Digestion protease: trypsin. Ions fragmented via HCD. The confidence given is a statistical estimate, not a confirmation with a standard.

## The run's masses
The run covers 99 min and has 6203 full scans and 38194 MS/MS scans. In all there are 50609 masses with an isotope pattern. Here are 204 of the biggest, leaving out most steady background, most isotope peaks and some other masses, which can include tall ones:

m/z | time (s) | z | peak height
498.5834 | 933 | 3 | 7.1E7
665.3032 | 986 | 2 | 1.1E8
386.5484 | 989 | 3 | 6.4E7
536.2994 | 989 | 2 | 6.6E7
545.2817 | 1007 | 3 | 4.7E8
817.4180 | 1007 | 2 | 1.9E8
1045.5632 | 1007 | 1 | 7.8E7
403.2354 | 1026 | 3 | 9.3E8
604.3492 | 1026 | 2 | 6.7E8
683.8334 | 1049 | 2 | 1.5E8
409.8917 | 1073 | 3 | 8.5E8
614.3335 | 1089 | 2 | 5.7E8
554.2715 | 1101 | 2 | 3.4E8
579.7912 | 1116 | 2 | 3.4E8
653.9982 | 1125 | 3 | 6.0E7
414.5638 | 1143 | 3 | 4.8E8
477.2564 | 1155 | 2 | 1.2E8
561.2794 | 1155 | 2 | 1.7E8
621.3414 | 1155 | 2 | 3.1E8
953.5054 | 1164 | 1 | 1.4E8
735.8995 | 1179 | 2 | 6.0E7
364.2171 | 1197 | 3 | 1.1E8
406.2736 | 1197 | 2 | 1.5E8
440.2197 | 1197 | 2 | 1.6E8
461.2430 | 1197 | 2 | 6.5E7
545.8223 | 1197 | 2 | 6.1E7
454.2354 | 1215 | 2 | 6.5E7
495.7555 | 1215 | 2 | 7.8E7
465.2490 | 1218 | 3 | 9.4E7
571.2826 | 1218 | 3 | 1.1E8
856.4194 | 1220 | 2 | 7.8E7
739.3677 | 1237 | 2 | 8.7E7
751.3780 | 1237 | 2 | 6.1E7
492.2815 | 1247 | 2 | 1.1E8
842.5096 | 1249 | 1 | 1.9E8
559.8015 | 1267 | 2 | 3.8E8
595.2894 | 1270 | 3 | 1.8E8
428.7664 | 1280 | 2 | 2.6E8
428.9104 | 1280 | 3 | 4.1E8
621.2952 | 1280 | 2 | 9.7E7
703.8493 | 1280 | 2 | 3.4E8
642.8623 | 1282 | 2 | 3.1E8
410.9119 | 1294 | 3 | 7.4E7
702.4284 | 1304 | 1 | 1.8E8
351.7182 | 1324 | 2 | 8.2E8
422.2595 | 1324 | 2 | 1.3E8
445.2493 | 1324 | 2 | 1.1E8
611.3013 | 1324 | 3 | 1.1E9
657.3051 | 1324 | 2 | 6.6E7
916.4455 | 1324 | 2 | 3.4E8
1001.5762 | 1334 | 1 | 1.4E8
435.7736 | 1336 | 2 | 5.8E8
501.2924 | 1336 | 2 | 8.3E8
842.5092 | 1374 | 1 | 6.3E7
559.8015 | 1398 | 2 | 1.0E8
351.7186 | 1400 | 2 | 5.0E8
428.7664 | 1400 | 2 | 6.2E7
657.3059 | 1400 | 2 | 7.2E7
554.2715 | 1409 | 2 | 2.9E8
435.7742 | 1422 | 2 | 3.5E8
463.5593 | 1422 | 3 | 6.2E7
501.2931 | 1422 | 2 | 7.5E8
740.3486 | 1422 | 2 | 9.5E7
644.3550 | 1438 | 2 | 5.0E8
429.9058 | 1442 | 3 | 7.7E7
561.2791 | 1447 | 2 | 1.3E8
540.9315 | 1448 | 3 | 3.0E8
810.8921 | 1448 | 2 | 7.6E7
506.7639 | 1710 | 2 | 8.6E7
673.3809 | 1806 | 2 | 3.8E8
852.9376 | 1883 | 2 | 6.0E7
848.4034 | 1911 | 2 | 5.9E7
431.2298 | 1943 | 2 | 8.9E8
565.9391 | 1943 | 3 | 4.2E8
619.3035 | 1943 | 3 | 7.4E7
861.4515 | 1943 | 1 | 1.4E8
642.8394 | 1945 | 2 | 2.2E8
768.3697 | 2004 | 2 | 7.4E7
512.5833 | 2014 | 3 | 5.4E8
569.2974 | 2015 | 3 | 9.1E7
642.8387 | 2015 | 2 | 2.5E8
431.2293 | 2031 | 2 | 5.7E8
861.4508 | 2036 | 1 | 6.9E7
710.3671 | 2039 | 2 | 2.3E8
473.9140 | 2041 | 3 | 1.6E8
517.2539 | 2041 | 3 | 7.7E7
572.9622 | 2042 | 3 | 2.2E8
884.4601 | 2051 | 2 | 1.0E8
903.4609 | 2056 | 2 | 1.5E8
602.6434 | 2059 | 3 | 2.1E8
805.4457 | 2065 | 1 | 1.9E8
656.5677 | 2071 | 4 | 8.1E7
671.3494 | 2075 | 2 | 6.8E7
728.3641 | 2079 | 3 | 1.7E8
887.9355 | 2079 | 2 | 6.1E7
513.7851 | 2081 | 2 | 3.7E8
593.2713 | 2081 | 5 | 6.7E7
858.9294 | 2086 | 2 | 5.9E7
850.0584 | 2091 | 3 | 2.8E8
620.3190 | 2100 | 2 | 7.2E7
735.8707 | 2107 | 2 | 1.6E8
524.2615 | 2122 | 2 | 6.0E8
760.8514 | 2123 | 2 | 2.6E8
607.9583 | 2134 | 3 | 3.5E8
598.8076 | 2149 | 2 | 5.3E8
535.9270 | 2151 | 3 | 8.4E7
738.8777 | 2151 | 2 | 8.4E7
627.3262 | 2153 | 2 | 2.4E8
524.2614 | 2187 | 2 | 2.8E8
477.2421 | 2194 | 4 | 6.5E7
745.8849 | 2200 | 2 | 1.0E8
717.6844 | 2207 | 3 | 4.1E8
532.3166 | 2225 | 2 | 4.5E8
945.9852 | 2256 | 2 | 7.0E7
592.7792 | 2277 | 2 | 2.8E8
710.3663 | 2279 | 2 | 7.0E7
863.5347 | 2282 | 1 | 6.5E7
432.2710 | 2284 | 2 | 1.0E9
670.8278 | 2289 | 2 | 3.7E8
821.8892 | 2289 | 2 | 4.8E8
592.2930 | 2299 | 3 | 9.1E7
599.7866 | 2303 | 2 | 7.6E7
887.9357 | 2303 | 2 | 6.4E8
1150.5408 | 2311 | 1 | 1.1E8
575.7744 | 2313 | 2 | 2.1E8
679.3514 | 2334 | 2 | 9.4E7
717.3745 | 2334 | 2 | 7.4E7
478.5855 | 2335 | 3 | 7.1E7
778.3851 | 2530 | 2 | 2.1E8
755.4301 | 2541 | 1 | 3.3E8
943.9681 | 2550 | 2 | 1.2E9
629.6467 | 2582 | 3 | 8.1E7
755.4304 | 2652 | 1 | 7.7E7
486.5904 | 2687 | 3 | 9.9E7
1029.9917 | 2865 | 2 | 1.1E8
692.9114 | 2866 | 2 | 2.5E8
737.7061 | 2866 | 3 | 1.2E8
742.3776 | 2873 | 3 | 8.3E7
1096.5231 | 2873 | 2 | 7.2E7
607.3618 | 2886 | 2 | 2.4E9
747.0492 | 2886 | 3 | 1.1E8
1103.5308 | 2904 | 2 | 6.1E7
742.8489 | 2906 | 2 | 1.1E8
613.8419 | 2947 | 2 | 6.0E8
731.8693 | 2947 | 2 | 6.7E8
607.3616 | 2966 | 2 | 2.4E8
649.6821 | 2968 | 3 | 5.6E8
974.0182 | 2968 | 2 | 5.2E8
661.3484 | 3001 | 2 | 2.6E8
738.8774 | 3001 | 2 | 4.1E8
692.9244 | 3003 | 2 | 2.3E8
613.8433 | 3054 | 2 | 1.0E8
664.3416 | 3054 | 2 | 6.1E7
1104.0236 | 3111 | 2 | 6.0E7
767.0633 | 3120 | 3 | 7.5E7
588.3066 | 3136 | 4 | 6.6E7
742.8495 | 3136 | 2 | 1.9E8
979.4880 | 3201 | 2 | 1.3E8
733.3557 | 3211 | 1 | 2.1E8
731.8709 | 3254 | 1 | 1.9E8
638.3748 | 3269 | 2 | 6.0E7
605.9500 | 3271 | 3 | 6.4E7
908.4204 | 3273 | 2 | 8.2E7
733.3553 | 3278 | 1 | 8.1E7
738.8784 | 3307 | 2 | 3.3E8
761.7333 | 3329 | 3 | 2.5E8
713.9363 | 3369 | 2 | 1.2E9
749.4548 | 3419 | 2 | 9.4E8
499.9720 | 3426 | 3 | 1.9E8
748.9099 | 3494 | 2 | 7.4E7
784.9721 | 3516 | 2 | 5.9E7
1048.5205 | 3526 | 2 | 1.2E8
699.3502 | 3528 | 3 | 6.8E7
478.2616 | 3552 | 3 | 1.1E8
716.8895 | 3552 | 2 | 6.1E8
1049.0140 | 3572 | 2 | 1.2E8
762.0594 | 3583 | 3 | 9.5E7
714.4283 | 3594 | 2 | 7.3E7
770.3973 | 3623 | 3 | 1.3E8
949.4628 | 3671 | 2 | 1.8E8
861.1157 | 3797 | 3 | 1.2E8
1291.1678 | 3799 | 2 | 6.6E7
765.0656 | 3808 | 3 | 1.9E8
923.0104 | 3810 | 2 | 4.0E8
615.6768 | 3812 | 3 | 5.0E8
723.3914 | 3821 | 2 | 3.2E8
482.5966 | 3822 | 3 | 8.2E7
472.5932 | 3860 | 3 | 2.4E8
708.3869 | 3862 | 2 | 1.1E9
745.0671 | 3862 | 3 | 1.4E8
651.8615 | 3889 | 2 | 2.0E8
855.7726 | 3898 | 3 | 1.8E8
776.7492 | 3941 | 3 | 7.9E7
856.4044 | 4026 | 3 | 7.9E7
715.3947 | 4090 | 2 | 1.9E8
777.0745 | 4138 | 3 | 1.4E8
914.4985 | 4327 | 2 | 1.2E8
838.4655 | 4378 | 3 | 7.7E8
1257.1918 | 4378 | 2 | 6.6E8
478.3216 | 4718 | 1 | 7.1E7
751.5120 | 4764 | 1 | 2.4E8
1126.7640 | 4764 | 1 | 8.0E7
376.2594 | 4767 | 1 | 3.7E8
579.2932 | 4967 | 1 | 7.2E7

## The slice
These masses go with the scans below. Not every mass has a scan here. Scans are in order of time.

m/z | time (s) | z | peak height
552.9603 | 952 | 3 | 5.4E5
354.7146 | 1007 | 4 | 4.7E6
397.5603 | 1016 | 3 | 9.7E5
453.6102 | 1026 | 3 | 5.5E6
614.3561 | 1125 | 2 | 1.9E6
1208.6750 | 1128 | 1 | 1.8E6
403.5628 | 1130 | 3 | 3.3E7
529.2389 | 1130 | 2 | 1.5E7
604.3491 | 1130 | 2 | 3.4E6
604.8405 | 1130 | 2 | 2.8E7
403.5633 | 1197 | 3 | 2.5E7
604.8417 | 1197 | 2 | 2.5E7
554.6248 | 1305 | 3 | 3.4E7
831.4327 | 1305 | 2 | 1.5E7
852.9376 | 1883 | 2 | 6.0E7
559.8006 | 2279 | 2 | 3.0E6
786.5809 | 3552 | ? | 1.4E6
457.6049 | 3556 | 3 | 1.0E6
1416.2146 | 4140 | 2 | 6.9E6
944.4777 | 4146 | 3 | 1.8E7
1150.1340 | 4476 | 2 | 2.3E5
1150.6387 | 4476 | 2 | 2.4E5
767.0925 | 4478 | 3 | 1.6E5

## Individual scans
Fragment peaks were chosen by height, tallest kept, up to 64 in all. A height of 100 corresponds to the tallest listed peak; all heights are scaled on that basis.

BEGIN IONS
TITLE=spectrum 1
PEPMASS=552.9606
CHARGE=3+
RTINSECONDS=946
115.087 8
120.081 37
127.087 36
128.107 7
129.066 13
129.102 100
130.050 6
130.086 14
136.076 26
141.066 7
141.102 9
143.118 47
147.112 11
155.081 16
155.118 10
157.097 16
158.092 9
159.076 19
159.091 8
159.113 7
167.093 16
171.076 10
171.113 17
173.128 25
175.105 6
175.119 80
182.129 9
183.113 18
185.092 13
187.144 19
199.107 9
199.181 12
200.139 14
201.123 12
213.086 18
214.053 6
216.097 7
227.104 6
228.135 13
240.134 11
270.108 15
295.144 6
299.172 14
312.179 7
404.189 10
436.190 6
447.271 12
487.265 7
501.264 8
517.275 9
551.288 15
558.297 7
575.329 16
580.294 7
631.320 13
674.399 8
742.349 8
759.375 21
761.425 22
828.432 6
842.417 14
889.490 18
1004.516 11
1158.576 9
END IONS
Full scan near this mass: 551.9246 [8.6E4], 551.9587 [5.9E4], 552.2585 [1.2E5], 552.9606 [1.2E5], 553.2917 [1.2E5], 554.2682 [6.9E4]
What each peak is: 175.119 y1 | 447.271 y4 | 575.329 y5 | 674.399 y6 | 761.425 y7 | 889.490 y9 | 1004.516 y10 | 551.288 y11^2 | 1158.576 y12 | 171.113 b2 | 299.172 b3 | 158.092 y1-NH3 | 558.297 y5-NH3 | 143.118 a2 | 216.097 GAS internal | 270.108 GPD internal
ID: AVQVTGPDGASVQGSKR [99%]

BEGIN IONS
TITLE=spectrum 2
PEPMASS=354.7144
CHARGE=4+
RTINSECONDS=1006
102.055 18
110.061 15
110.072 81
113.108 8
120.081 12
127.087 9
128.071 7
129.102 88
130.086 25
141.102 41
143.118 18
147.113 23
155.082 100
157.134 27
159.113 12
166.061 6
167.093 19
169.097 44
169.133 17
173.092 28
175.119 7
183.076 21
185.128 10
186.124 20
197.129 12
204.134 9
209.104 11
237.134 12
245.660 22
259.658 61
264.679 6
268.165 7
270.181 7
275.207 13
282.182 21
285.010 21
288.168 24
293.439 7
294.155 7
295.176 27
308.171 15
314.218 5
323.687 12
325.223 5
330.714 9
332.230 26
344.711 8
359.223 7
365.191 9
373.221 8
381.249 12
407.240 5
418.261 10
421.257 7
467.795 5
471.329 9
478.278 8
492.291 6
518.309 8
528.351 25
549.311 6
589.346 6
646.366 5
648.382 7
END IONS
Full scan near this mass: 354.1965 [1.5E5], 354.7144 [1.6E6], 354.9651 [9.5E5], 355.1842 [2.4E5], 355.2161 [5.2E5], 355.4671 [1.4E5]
What each peak is: 147.113 y1 | 332.230 y2 | 528.351 y4 | 264.679 y4^2 | 418.261 y7^2 | 467.795 y8^2 | 129.102 y1-H2O | 130.086 y1-NH3 | 314.218 y2-H2O | 183.076 b2-H2O | 102.055 a1 | 173.092 a2 | 268.165 AVP internal | 282.182 PAI internal | 308.171 VHA internal | 381.249 PAIV internal | 407.240 VHAV internal | 421.257 AIVH internal | 518.309 PAIVH internal | 589.346 PAIVHA internal | 110.072 immonium H
ID: EAPAIVHAVPVK[Carbamidomethyl]K [70%]

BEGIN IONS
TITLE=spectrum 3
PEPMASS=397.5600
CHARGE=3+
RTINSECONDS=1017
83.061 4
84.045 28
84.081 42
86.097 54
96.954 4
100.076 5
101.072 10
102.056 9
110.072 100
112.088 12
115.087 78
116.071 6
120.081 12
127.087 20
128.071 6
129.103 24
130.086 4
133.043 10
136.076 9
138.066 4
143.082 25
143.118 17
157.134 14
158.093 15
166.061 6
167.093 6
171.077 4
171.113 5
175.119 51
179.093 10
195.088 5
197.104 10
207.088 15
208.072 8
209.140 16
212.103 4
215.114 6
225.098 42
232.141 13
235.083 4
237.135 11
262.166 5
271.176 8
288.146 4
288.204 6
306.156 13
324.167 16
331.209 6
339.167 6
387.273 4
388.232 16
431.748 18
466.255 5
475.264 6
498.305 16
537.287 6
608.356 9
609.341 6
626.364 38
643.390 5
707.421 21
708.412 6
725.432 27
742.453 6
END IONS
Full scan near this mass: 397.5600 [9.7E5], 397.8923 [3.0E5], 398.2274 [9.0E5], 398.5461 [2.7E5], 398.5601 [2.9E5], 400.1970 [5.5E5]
What each peak is: no ion series assigned
ID: not identified

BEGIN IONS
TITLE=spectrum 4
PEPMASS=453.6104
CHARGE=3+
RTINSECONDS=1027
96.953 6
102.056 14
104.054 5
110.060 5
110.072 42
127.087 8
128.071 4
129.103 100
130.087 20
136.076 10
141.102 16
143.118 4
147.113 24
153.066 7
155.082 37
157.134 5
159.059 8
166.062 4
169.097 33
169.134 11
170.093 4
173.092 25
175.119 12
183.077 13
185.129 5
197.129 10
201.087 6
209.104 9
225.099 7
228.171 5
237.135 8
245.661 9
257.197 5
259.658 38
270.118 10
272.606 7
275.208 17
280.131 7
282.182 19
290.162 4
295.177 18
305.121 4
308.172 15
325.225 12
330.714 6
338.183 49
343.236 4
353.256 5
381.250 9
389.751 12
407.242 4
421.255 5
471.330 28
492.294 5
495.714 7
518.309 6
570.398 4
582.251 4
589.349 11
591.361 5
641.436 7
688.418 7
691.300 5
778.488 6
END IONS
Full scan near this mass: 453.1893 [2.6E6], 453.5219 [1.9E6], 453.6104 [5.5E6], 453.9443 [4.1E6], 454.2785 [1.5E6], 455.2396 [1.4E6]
What each peak is: 147.113 y1 | 275.208 y2 | 471.330 y4 | 570.398 y5 | 641.436 y6 | 778.488 y7 | 389.751 y7^2 | 201.087 b2 | 129.103 y1-H2O | 130.087 y1-NH3 | 257.197 y2-H2O | 183.077 b2-H2O | 280.131 b3-H2O | 102.056 a1 | 173.092 a2 | 282.182 PAI internal | 308.172 VHA internal | 325.225 PVK internal | 381.250 PAIV internal | 407.242 VHAV internal | 421.255 AIVH internal | 518.309 PAIVH internal | 589.349 PAIVHA internal | 110.072 immonium H
ID: EAPAIVHAVPVKK [99%]

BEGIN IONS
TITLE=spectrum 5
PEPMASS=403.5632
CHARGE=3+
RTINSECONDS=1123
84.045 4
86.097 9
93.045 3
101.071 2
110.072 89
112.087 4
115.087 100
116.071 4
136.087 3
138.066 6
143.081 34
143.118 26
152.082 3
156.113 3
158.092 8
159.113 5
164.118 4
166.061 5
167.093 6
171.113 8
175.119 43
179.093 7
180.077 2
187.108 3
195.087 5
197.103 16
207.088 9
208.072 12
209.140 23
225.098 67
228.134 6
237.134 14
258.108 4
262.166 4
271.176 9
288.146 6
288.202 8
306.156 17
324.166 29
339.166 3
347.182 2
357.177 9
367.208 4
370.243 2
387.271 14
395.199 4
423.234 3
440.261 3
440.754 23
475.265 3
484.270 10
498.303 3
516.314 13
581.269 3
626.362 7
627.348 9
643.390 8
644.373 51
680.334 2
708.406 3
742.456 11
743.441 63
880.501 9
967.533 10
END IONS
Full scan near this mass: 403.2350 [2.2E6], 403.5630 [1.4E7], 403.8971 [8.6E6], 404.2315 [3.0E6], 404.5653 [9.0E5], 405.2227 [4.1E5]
What each peak is: 175.119 y1 | 288.202 y2 | 387.271 y3 | 516.314 y4 | 644.373 y5 | 743.441 y6 | 880.501 y7 | 440.754 y7^2 | 967.533 y8 | 484.270 y8^2 | 143.081 b2 | 158.092 y1-NH3 | 271.176 y2-NH3 | 370.243 y3-NH3 | 498.303 y4-H2O | 627.348 y5-NH3 | 475.265 y8-H2O^2 | 115.087 a2 | 143.118 AV-CO internal | 159.113 VS-CO internal | 171.113 AV internal | 187.108 VS internal | 197.103 SH-CO internal | 207.088 SH-H2O internal | 209.140 HV-CO internal | 225.098 SH internal | 228.134 VQ internal | 237.134 HV internal | 258.108 QQ[Deamidated] internal | 306.156 VSH-H2O internal | 324.166 VSH internal | 357.177 VQQ[Deamidated] internal | 423.234 VSHV internal | 84.045 immonium Q-NH3 | 86.097 immonium L/I | 101.071 immonium Q | 110.072 immonium H | 112.087 immonium R-NH3
ID: AAVSHVQQ[Deamidated]VLR [99%]

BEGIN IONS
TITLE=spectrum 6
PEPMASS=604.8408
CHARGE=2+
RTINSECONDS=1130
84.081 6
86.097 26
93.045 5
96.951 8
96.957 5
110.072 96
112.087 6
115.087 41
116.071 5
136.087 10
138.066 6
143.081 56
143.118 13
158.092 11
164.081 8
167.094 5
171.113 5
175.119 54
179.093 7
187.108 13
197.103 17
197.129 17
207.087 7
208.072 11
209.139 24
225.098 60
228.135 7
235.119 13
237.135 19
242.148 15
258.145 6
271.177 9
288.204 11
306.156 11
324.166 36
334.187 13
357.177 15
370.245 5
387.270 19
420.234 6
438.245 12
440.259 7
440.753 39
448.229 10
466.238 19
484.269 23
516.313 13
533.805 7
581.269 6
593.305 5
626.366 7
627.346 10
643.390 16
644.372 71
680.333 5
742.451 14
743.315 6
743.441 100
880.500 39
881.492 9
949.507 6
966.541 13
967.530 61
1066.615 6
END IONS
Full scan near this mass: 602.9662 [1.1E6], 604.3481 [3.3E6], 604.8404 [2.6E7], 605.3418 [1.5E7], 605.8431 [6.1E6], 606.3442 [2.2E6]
The same neutral mass as scan 5, in a different charge state and at about the same time. Shared peaks include that scan's y3, y4, y5, y6, y7, y7^2, y8 and y8^2.
What each peak is: 175.119 y1 | 288.204 y2 | 387.270 y3 | 516.313 y4 | 644.372 y5 | 743.441 y6 | 880.500 y7 | 440.753 y7^2 | 967.530 y8 | 484.269 y8^2 | 533.805 y9^2 | 143.081 b2 | 242.148 b3 | 466.238 b5 | 158.092 y1-NH3 | 271.177 y2-NH3 | 370.245 y3-NH3 | 627.346 y5-NH3 | 448.229 b5-H2O | 115.087 a2 | 438.245 a5 | 143.118 AV-CO internal | 171.113 AV internal | 187.108 VS internal | 197.103 SH-CO internal | 207.087 SH-H2O internal | 209.139 HV-CO internal | 225.098 SH internal | 228.135 VQ internal | 237.135 HV internal | 258.145 AVS internal | 306.156 VSH-H2O internal | 324.166 VSH internal | 357.177 VQQ[Deamidated] internal | 86.097 immonium L/I | 110.072 immonium H | 112.087 immonium R-NH3
ID: AAVSHVQQ[Deamidated]VLR [98%]

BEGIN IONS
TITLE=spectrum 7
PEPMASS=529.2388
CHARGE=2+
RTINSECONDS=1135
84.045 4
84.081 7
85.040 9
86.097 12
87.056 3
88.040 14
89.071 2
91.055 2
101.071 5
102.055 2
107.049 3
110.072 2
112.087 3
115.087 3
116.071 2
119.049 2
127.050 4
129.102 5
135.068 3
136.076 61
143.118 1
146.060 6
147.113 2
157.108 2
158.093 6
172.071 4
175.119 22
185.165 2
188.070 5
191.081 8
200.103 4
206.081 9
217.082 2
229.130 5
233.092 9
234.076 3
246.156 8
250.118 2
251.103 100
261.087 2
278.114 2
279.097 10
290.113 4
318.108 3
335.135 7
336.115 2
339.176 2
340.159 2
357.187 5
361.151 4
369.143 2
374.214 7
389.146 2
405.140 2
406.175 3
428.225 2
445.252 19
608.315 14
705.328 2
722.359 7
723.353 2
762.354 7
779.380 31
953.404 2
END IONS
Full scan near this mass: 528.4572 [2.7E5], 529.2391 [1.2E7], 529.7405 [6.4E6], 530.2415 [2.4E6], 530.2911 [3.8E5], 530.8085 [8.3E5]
What each peak is: 175.119 y1 | 246.156 y2 | 374.214 y3 | 445.252 y4 | 608.315 y5 | 722.359 y6 | 779.380 y7 | 279.097 b2 | 336.115 b3 | 157.108 y1-H2O | 158.093 y1-NH3 | 229.130 y2-NH3 | 357.187 y3-NH3 | 428.225 y4-NH3 | 705.328 y6-NH3 | 762.354 y7-NH3 | 261.087 b2-H2O | 318.108 b3-H2O | 88.040 a1 | 251.103 a2 | 172.071 GN internal | 200.103 AQ internal | 250.118 NY-CO internal | 278.114 NY internal | 335.135 YGN internal | 406.175 GNYA internal | 84.045 immonium Q-NH3 | 87.056 immonium N | 101.071 immonium Q | 112.087 immonium R-NH3 | 136.076 immonium Y
ID: DYGNYAQAR [99%]

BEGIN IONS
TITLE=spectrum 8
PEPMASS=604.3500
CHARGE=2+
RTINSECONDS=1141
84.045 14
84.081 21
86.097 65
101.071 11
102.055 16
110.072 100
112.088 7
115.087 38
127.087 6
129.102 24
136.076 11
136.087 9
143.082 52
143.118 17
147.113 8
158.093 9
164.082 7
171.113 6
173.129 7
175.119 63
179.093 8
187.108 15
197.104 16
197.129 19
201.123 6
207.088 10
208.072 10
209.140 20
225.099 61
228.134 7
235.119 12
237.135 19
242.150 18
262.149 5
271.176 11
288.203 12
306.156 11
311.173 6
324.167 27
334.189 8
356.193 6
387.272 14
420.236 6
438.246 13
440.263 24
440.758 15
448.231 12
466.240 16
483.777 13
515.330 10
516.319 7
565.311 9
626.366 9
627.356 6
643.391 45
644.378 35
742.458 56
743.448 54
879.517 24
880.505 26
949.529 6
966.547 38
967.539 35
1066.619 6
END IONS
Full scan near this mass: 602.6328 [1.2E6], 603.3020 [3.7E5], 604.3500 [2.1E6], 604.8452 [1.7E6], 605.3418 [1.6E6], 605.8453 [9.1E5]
Relative to scan 6, the neutral mass is about 0.98 Da lighter. Shared peaks include that scan's b2, b3, b5, y1, y2 and y3. Moved by the same mass, divided by the ion's charge: scan 6's y4 to 515.330, y5 to 643.391, y6 to 742.458, y7 to 879.517, y7^2 to 440.263.
What each peak is: 175.119 y1 | 288.203 y2 | 387.272 y3 | 515.330 y4 | 643.391 y5 | 742.458 y6 | 879.517 y7 | 440.263 y7^2 | 966.547 y8 | 483.777 y8^2 | 143.082 b2 | 242.150 b3 | 466.240 b5 | 565.311 b6 | 158.093 y1-NH3 | 271.176 y2-NH3 | 626.366 y5-NH3 | 949.529 y8-NH3 | 311.173 b4-H2O | 448.231 b5-H2O | 115.087 a2 | 438.246 a5 | 143.118 AV-CO internal | 171.113 AV internal | 187.108 VS internal | 197.104 SH-CO internal | 207.088 SH-H2O internal | 209.140 HV-CO internal | 225.099 SH internal | 228.134 VQ internal | 237.135 HV internal | 306.156 VSH-H2O internal | 324.167 VSH internal | 356.193 VQQ internal | 84.045 immonium Q-NH3 | 86.097 immonium L/I | 101.071 immonium Q | 110.072 immonium H | 112.088 immonium R-NH3
ID: AAVSHVQQVLR [99%]

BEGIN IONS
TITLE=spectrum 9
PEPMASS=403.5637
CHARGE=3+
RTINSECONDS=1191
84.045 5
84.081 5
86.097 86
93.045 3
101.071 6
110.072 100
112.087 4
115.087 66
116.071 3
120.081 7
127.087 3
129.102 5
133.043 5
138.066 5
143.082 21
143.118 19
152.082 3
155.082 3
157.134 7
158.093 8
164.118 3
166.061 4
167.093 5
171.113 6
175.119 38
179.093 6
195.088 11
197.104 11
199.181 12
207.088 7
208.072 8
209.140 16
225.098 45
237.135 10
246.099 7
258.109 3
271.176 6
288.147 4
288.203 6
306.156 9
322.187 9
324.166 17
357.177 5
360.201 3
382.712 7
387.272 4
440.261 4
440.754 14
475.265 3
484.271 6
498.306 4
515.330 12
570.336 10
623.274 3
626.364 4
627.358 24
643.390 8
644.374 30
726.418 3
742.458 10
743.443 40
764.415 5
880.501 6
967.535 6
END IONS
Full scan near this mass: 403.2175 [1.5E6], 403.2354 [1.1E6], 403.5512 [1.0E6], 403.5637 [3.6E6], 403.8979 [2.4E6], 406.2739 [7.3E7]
Same precursor as scan 5. A modification may sit on another residue here, which would move the fragments between the two sites. Recurring here: that scan's y2, y3, y5, y6, y7, y7^2, y8 and y8^2.
What each peak is: 175.119 y1 | 288.203 y2 | 387.272 y3 | 515.330 y4 | 644.374 y5 | 743.443 y6 | 880.501 y7 | 440.754 y7^2 | 967.535 y8 | 484.271 y8^2 | 143.082 b2 | 158.093 y1-NH3 | 271.176 y2-NH3 | 498.306 y4-NH3 | 726.418 y6-NH3 | 475.265 y8-H2O^2 | 115.087 a2 | 143.118 AV-CO internal | 171.113 AV internal | 197.104 SH-CO internal | 207.088 SH-H2O internal | 209.140 HV-CO internal | 225.098 SH internal | 237.135 HV internal | 258.109 Q[Deamidated]Q internal | 306.156 VSH-H2O internal | 324.166 VSH internal | 357.177 VQ[Deamidated]Q internal | 84.045 immonium Q-NH3 | 86.097 immonium L/I | 101.071 immonium Q | 110.072 immonium H | 112.087 immonium R-NH3
ID: AAVSHVQ[Deamidated]QVLR [98%]

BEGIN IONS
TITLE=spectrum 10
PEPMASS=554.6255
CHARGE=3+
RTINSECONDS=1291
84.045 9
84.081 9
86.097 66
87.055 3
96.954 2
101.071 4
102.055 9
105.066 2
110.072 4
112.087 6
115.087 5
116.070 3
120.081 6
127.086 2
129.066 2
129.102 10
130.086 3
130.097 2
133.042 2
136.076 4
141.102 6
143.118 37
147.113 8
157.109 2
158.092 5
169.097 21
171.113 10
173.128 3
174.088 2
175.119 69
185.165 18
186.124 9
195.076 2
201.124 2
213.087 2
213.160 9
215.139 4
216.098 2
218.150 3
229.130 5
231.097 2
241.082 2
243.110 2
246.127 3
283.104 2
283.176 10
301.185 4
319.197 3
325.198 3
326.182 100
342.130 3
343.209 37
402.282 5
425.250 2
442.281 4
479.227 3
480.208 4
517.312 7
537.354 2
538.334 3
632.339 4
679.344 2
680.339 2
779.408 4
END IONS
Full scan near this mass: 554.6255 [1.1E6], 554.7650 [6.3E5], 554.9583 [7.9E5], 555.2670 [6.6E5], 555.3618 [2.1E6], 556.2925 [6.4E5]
What each peak is: 175.119 y1 | 402.282 y3 | 517.312 y4 | 632.339 y5 | 779.408 y6 | 213.160 b2 | 157.109 y1-H2O | 158.092 y1-NH3 | 185.165 a2 | 243.110 GNA internal | 84.045 immonium Q-NH3 | 84.081 immonium K-NH3 | 86.097 immonium L/I | 87.055 immonium N | 101.071 immonium Q | 112.087 immonium R-NH3 | 120.081 immonium F
ID: IVNSQGNAVFDDKVR [90%]

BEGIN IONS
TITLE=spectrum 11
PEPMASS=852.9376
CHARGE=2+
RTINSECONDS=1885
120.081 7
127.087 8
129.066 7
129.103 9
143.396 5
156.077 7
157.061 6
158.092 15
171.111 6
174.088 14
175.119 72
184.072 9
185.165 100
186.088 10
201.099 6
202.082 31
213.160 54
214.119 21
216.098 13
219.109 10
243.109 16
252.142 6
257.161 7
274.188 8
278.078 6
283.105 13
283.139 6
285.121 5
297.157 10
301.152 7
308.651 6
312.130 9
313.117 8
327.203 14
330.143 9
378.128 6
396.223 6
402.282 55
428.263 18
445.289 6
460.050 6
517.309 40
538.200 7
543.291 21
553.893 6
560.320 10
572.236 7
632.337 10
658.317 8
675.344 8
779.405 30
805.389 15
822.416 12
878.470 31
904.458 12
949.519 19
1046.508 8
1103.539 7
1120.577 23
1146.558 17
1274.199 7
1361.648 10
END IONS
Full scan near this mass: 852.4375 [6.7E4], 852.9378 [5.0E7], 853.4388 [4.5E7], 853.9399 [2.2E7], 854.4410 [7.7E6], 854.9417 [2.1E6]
What each peak is: no ion series assigned
ID: not identified

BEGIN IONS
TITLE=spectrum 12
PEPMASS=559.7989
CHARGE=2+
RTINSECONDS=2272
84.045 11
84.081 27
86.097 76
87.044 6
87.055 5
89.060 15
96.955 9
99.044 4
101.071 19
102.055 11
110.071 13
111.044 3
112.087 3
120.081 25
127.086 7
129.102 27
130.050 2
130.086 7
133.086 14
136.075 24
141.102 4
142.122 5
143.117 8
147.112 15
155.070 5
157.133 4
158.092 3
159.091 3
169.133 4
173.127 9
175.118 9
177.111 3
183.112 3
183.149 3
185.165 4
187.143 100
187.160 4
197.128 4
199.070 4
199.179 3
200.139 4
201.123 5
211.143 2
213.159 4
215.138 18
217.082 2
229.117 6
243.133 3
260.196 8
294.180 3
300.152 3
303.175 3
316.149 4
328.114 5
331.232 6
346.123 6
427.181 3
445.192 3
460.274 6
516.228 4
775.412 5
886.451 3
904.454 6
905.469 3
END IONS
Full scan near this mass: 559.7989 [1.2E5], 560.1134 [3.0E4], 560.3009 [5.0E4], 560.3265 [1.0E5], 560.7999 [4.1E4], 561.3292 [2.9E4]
What each peak is: 147.112 y1 | 260.196 y2 | 331.232 y3 | 460.274 y4 | 775.412 y7 | 904.454 y8 | 215.138 b2 | 129.102 y1-H2O | 130.086 y1-NH3 | 886.451 y8-H2O | 197.128 b2-H2O | 187.143 a2 | 199.070 ES-H2O internal | 201.123 EV-CO internal | 217.082 ES internal | 229.117 EV internal | 243.133 LE internal | 300.152 VEA internal | 316.149 SEV internal | 328.114 ESE-H2O internal | 346.123 ESE internal | 445.192 ESEV internal | 84.045 immonium E-H2O | 84.081 immonium K-NH3 | 86.097 immonium L/I | 102.055 immonium E
ID: TLESEVEALK [99%]

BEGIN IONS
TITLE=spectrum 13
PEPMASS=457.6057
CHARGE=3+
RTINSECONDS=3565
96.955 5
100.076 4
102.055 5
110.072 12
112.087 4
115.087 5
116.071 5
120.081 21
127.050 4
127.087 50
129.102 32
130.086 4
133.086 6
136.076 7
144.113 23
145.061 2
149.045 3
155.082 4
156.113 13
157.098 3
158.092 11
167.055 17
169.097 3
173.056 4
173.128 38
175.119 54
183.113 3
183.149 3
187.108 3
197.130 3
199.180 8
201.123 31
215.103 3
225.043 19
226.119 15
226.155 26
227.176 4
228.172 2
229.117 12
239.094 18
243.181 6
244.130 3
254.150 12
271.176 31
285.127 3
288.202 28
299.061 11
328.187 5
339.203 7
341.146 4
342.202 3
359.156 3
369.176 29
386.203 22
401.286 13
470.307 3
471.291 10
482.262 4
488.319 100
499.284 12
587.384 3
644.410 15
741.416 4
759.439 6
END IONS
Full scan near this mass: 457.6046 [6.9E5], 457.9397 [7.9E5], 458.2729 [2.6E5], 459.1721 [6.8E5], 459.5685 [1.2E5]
What each peak is: 175.119 y1 | 288.202 y2 | 401.286 y3 | 488.319 y4 | 587.384 y5 | 644.410 y6 | 759.439 y7 | 271.176 b2 | 386.203 b3 | 499.284 b4 | 158.092 y1-NH3 | 470.307 y4-H2O | 471.291 y4-NH3 | 254.150 b2-NH3 | 127.087 b2-H2O^2 | 369.176 b3-NH3 | 482.262 b4-NH3 | 144.113 a1 | 243.181 a2 | 129.102 GV-CO internal | 145.061 DG-CO internal | 157.098 GV internal | 169.097 VS-H2O internal | 173.056 DG internal | 173.128 SI-CO internal | 183.113 SI-H2O internal | 187.108 VS internal | 199.180 LL-CO internal | 201.123 SI internal | 215.103 VD internal | 226.119 GVS-H2O internal | 227.176 LL internal | 229.117 DL internal | 244.130 GVS internal | 328.187 VDL internal | 342.202 DLL internal | 359.156 DGVS internal | 112.087 immonium R-NH3
ID: K[Carbamyl]VDLLDGVSIIR [70%]; alternatively [Carbamyl]-KVDLLDGVSIIR [20%]
The site of the modification is ambiguous.

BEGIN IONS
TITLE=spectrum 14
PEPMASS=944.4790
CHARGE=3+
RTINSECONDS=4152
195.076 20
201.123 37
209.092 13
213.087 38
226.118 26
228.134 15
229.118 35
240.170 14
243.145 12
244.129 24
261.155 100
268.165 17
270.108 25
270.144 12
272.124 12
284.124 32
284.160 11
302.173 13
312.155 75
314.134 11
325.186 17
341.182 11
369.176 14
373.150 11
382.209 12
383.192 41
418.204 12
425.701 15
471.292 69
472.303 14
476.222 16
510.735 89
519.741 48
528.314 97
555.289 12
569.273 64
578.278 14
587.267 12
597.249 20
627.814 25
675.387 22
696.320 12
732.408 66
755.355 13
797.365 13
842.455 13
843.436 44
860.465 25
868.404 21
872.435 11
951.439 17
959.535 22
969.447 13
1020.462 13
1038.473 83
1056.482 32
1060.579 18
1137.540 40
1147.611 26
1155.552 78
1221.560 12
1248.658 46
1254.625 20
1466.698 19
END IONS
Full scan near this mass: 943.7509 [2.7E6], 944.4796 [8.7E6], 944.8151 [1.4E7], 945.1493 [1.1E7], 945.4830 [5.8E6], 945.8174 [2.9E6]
What each peak is: 261.155 y2 | 471.292 y4 | 528.314 y5 | 675.387 y6 | 732.408 y7 | 860.465 y8 | 959.535 y9 | 1060.579 y10 | 1147.611 y11 | 1248.658 y12 | 383.192 b4 | 696.320 b7 | 797.365 b8 | 868.404 b9 | 969.447 b10 | 1056.482 b11 | 1155.552 b12 | 1254.625 b13 | 243.145 y2-H2O | 244.129 y2-NH3 | 843.436 y8-NH3 | 951.439 b10-H2O | 1038.473 b11-H2O | 1137.540 b12-H2O | 1466.698 b15-H2O | 201.123 TV internal | 228.134 VQ internal | 229.118 VE internal | 268.165 GPI internal | 284.124 PGE internal | 284.160 TVT-H2O internal | 302.173 TVT internal | 314.134 PTD internal | 325.186 PIN internal | 382.209 GPIN internal | 587.267 PTDTAT internal | 597.249 PGEPTD internal
ID: VPGEPTDTATSVVETVTSTVQGFGPINK [95%]

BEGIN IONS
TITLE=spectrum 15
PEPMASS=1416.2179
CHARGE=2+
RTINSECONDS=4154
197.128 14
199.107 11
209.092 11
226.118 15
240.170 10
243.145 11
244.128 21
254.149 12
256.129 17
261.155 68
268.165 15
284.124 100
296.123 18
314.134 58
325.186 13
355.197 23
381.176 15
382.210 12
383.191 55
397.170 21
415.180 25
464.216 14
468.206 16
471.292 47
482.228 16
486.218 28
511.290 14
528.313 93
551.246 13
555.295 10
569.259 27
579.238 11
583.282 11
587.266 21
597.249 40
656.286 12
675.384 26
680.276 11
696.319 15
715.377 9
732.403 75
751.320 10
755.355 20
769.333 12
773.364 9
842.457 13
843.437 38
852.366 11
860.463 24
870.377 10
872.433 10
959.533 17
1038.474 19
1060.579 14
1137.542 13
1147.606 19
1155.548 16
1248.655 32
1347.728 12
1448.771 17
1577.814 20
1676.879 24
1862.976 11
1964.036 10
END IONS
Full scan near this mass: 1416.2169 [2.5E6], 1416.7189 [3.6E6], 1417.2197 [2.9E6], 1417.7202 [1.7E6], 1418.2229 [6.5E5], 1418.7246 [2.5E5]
The same neutral mass as scan 14, at another charge and at about the same time. Shared peaks include scan 14's y5, y6, y7, y8, y9, y10, y11 and y12.
What each peak is: 261.155 y2 | 471.292 y4 | 528.313 y5 | 675.384 y6 | 732.403 y7 | 860.463 y8 | 959.533 y9 | 1060.579 y10 | 1147.606 y11 | 1248.655 y12 | 1347.728 y13 | 1448.771 y14 | 1577.814 y15 | 1676.879 y16 | 1862.976 y18 | 1964.036 y19 | 197.128 b2 | 254.149 b3 | 383.191 b4 | 696.319 b7 | 1155.548 b12 | 243.145 y2-H2O | 244.128 y2-NH3 | 511.290 y5-NH3 | 715.377 y7-NH3 | 843.437 y8-NH3 | 1038.474 b11-H2O | 1137.542 b12-H2O | 355.197 a4 | 199.107 PT internal | 268.165 GPI internal | 284.124 PGE internal | 296.123 PTD-H2O internal | 314.134 PTD internal | 325.186 PIN internal | 381.176 PGEP internal | 382.210 GPIN internal | 415.180 PTDT internal | 486.218 PTDTA internal | 587.266 PTDTAT internal | 597.249 PGEPTD internal
ID: VPGEPTDTATSVVETVTSTVQGFGPINK [99%]

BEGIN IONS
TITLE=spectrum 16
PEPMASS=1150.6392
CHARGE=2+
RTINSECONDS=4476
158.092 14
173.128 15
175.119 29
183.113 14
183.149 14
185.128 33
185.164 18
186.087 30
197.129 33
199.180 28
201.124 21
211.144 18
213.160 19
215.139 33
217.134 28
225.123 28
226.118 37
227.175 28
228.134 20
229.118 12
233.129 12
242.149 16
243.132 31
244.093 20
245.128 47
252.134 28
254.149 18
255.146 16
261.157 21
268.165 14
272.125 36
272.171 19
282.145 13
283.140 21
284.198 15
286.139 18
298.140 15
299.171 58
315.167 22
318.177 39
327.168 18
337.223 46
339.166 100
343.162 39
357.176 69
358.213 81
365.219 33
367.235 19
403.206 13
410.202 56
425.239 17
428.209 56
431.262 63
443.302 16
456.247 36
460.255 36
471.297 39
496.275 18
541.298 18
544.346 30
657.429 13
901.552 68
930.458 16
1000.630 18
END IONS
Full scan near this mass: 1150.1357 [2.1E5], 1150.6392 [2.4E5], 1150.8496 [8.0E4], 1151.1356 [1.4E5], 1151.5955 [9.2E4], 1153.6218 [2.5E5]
What each peak is: 261.157 y2 | 318.177 y3 | 431.262 y4 | 544.346 y5 | 657.429 y6 | 901.552 y8 | 1000.630 y9 | 243.132 b2 | 357.176 b3 | 428.209 b4 | 541.298 b5 | 225.123 b2-H2O | 339.166 b3-H2O | 410.202 b4-H2O | 215.139 a2 | 284.198 ILG internal | 286.139 ADV internal | 299.171 LNA internal | 358.213 PFL internal | 471.297 PFLI internal
ID: ELNALLSDGSLADVPFLILGNK via the M+1 peak [90%]

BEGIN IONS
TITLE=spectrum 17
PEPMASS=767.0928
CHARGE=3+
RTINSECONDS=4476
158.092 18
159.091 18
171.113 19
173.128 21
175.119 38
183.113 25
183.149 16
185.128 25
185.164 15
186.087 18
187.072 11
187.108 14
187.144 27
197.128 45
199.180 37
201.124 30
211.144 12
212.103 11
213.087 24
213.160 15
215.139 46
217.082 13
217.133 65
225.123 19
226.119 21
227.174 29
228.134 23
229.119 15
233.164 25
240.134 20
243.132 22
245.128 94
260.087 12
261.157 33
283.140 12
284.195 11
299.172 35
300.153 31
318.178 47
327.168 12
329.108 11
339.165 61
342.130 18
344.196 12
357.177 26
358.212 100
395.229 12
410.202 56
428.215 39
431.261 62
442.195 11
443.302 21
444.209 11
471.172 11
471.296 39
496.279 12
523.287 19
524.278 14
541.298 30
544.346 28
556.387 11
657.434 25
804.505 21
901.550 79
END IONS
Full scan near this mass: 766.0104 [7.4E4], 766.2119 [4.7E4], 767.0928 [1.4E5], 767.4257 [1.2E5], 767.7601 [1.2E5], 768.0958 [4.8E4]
What each peak is: 261.157 y2 | 318.178 y3 | 431.261 y4 | 544.346 y5 | 657.434 y6 | 804.505 y7 | 901.550 y8 | 243.132 b2 | 357.177 b3 | 428.215 b4 | 541.298 b5 | 225.123 b2-H2O | 339.165 b3-H2O | 410.202 b4-H2O | 523.287 b5-H2O | 215.139 a2 | 260.087 SDG internal | 284.195 ILG internal | 299.172 LNA internal | 300.153 LAD internal | 344.196 VPF internal | 358.212 PFL internal | 471.296 PFLI internal
ID: ELNALLSDGSLADVPFLILGNK [99%]

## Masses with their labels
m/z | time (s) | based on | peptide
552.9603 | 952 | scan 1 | AVQVTGPDGASVQGSKR
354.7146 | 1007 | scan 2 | EAPAIVHAVPVK[Carbamidomethyl]K (uncertain)
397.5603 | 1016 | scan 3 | not assigned
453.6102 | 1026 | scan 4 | EAPAIVHAVPVKK
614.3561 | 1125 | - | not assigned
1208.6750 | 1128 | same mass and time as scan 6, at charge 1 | AAVSHVQQ[Deamidated]VLR
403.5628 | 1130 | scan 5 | AAVSHVQQ[Deamidated]VLR
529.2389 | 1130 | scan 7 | DYGNYAQAR
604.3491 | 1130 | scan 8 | AAVSHVQQVLR
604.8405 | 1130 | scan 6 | AAVSHVQQ[Deamidated]VLR
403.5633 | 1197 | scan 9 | AAVSHVQ[Deamidated]QVLR
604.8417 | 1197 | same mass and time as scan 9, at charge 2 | AAVSHVQ[Deamidated]QVLR
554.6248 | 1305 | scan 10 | IVNSQGNAVFDDKVR
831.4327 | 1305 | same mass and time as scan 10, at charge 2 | IVNSQGNAVFDDKVR
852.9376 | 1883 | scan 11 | not assigned
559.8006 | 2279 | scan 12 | TLESEVEALK
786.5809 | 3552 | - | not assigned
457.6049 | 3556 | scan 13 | K[Carbamyl]VDLLDGVSIIR (site uncertain)
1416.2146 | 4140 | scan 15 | VPGEPTDTATSVVETVTSTVQGFGPINK
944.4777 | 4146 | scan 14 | VPGEPTDTATSVVETVTSTVQGFGPINK
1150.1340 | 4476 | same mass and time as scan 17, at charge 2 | ELNALLSDGSLADVPFLILGNK
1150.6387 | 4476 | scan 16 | ELNALLSDGSLADVPFLILGNK via the M+1 peak
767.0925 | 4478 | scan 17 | ELNALLSDGSLADVPFLILGNK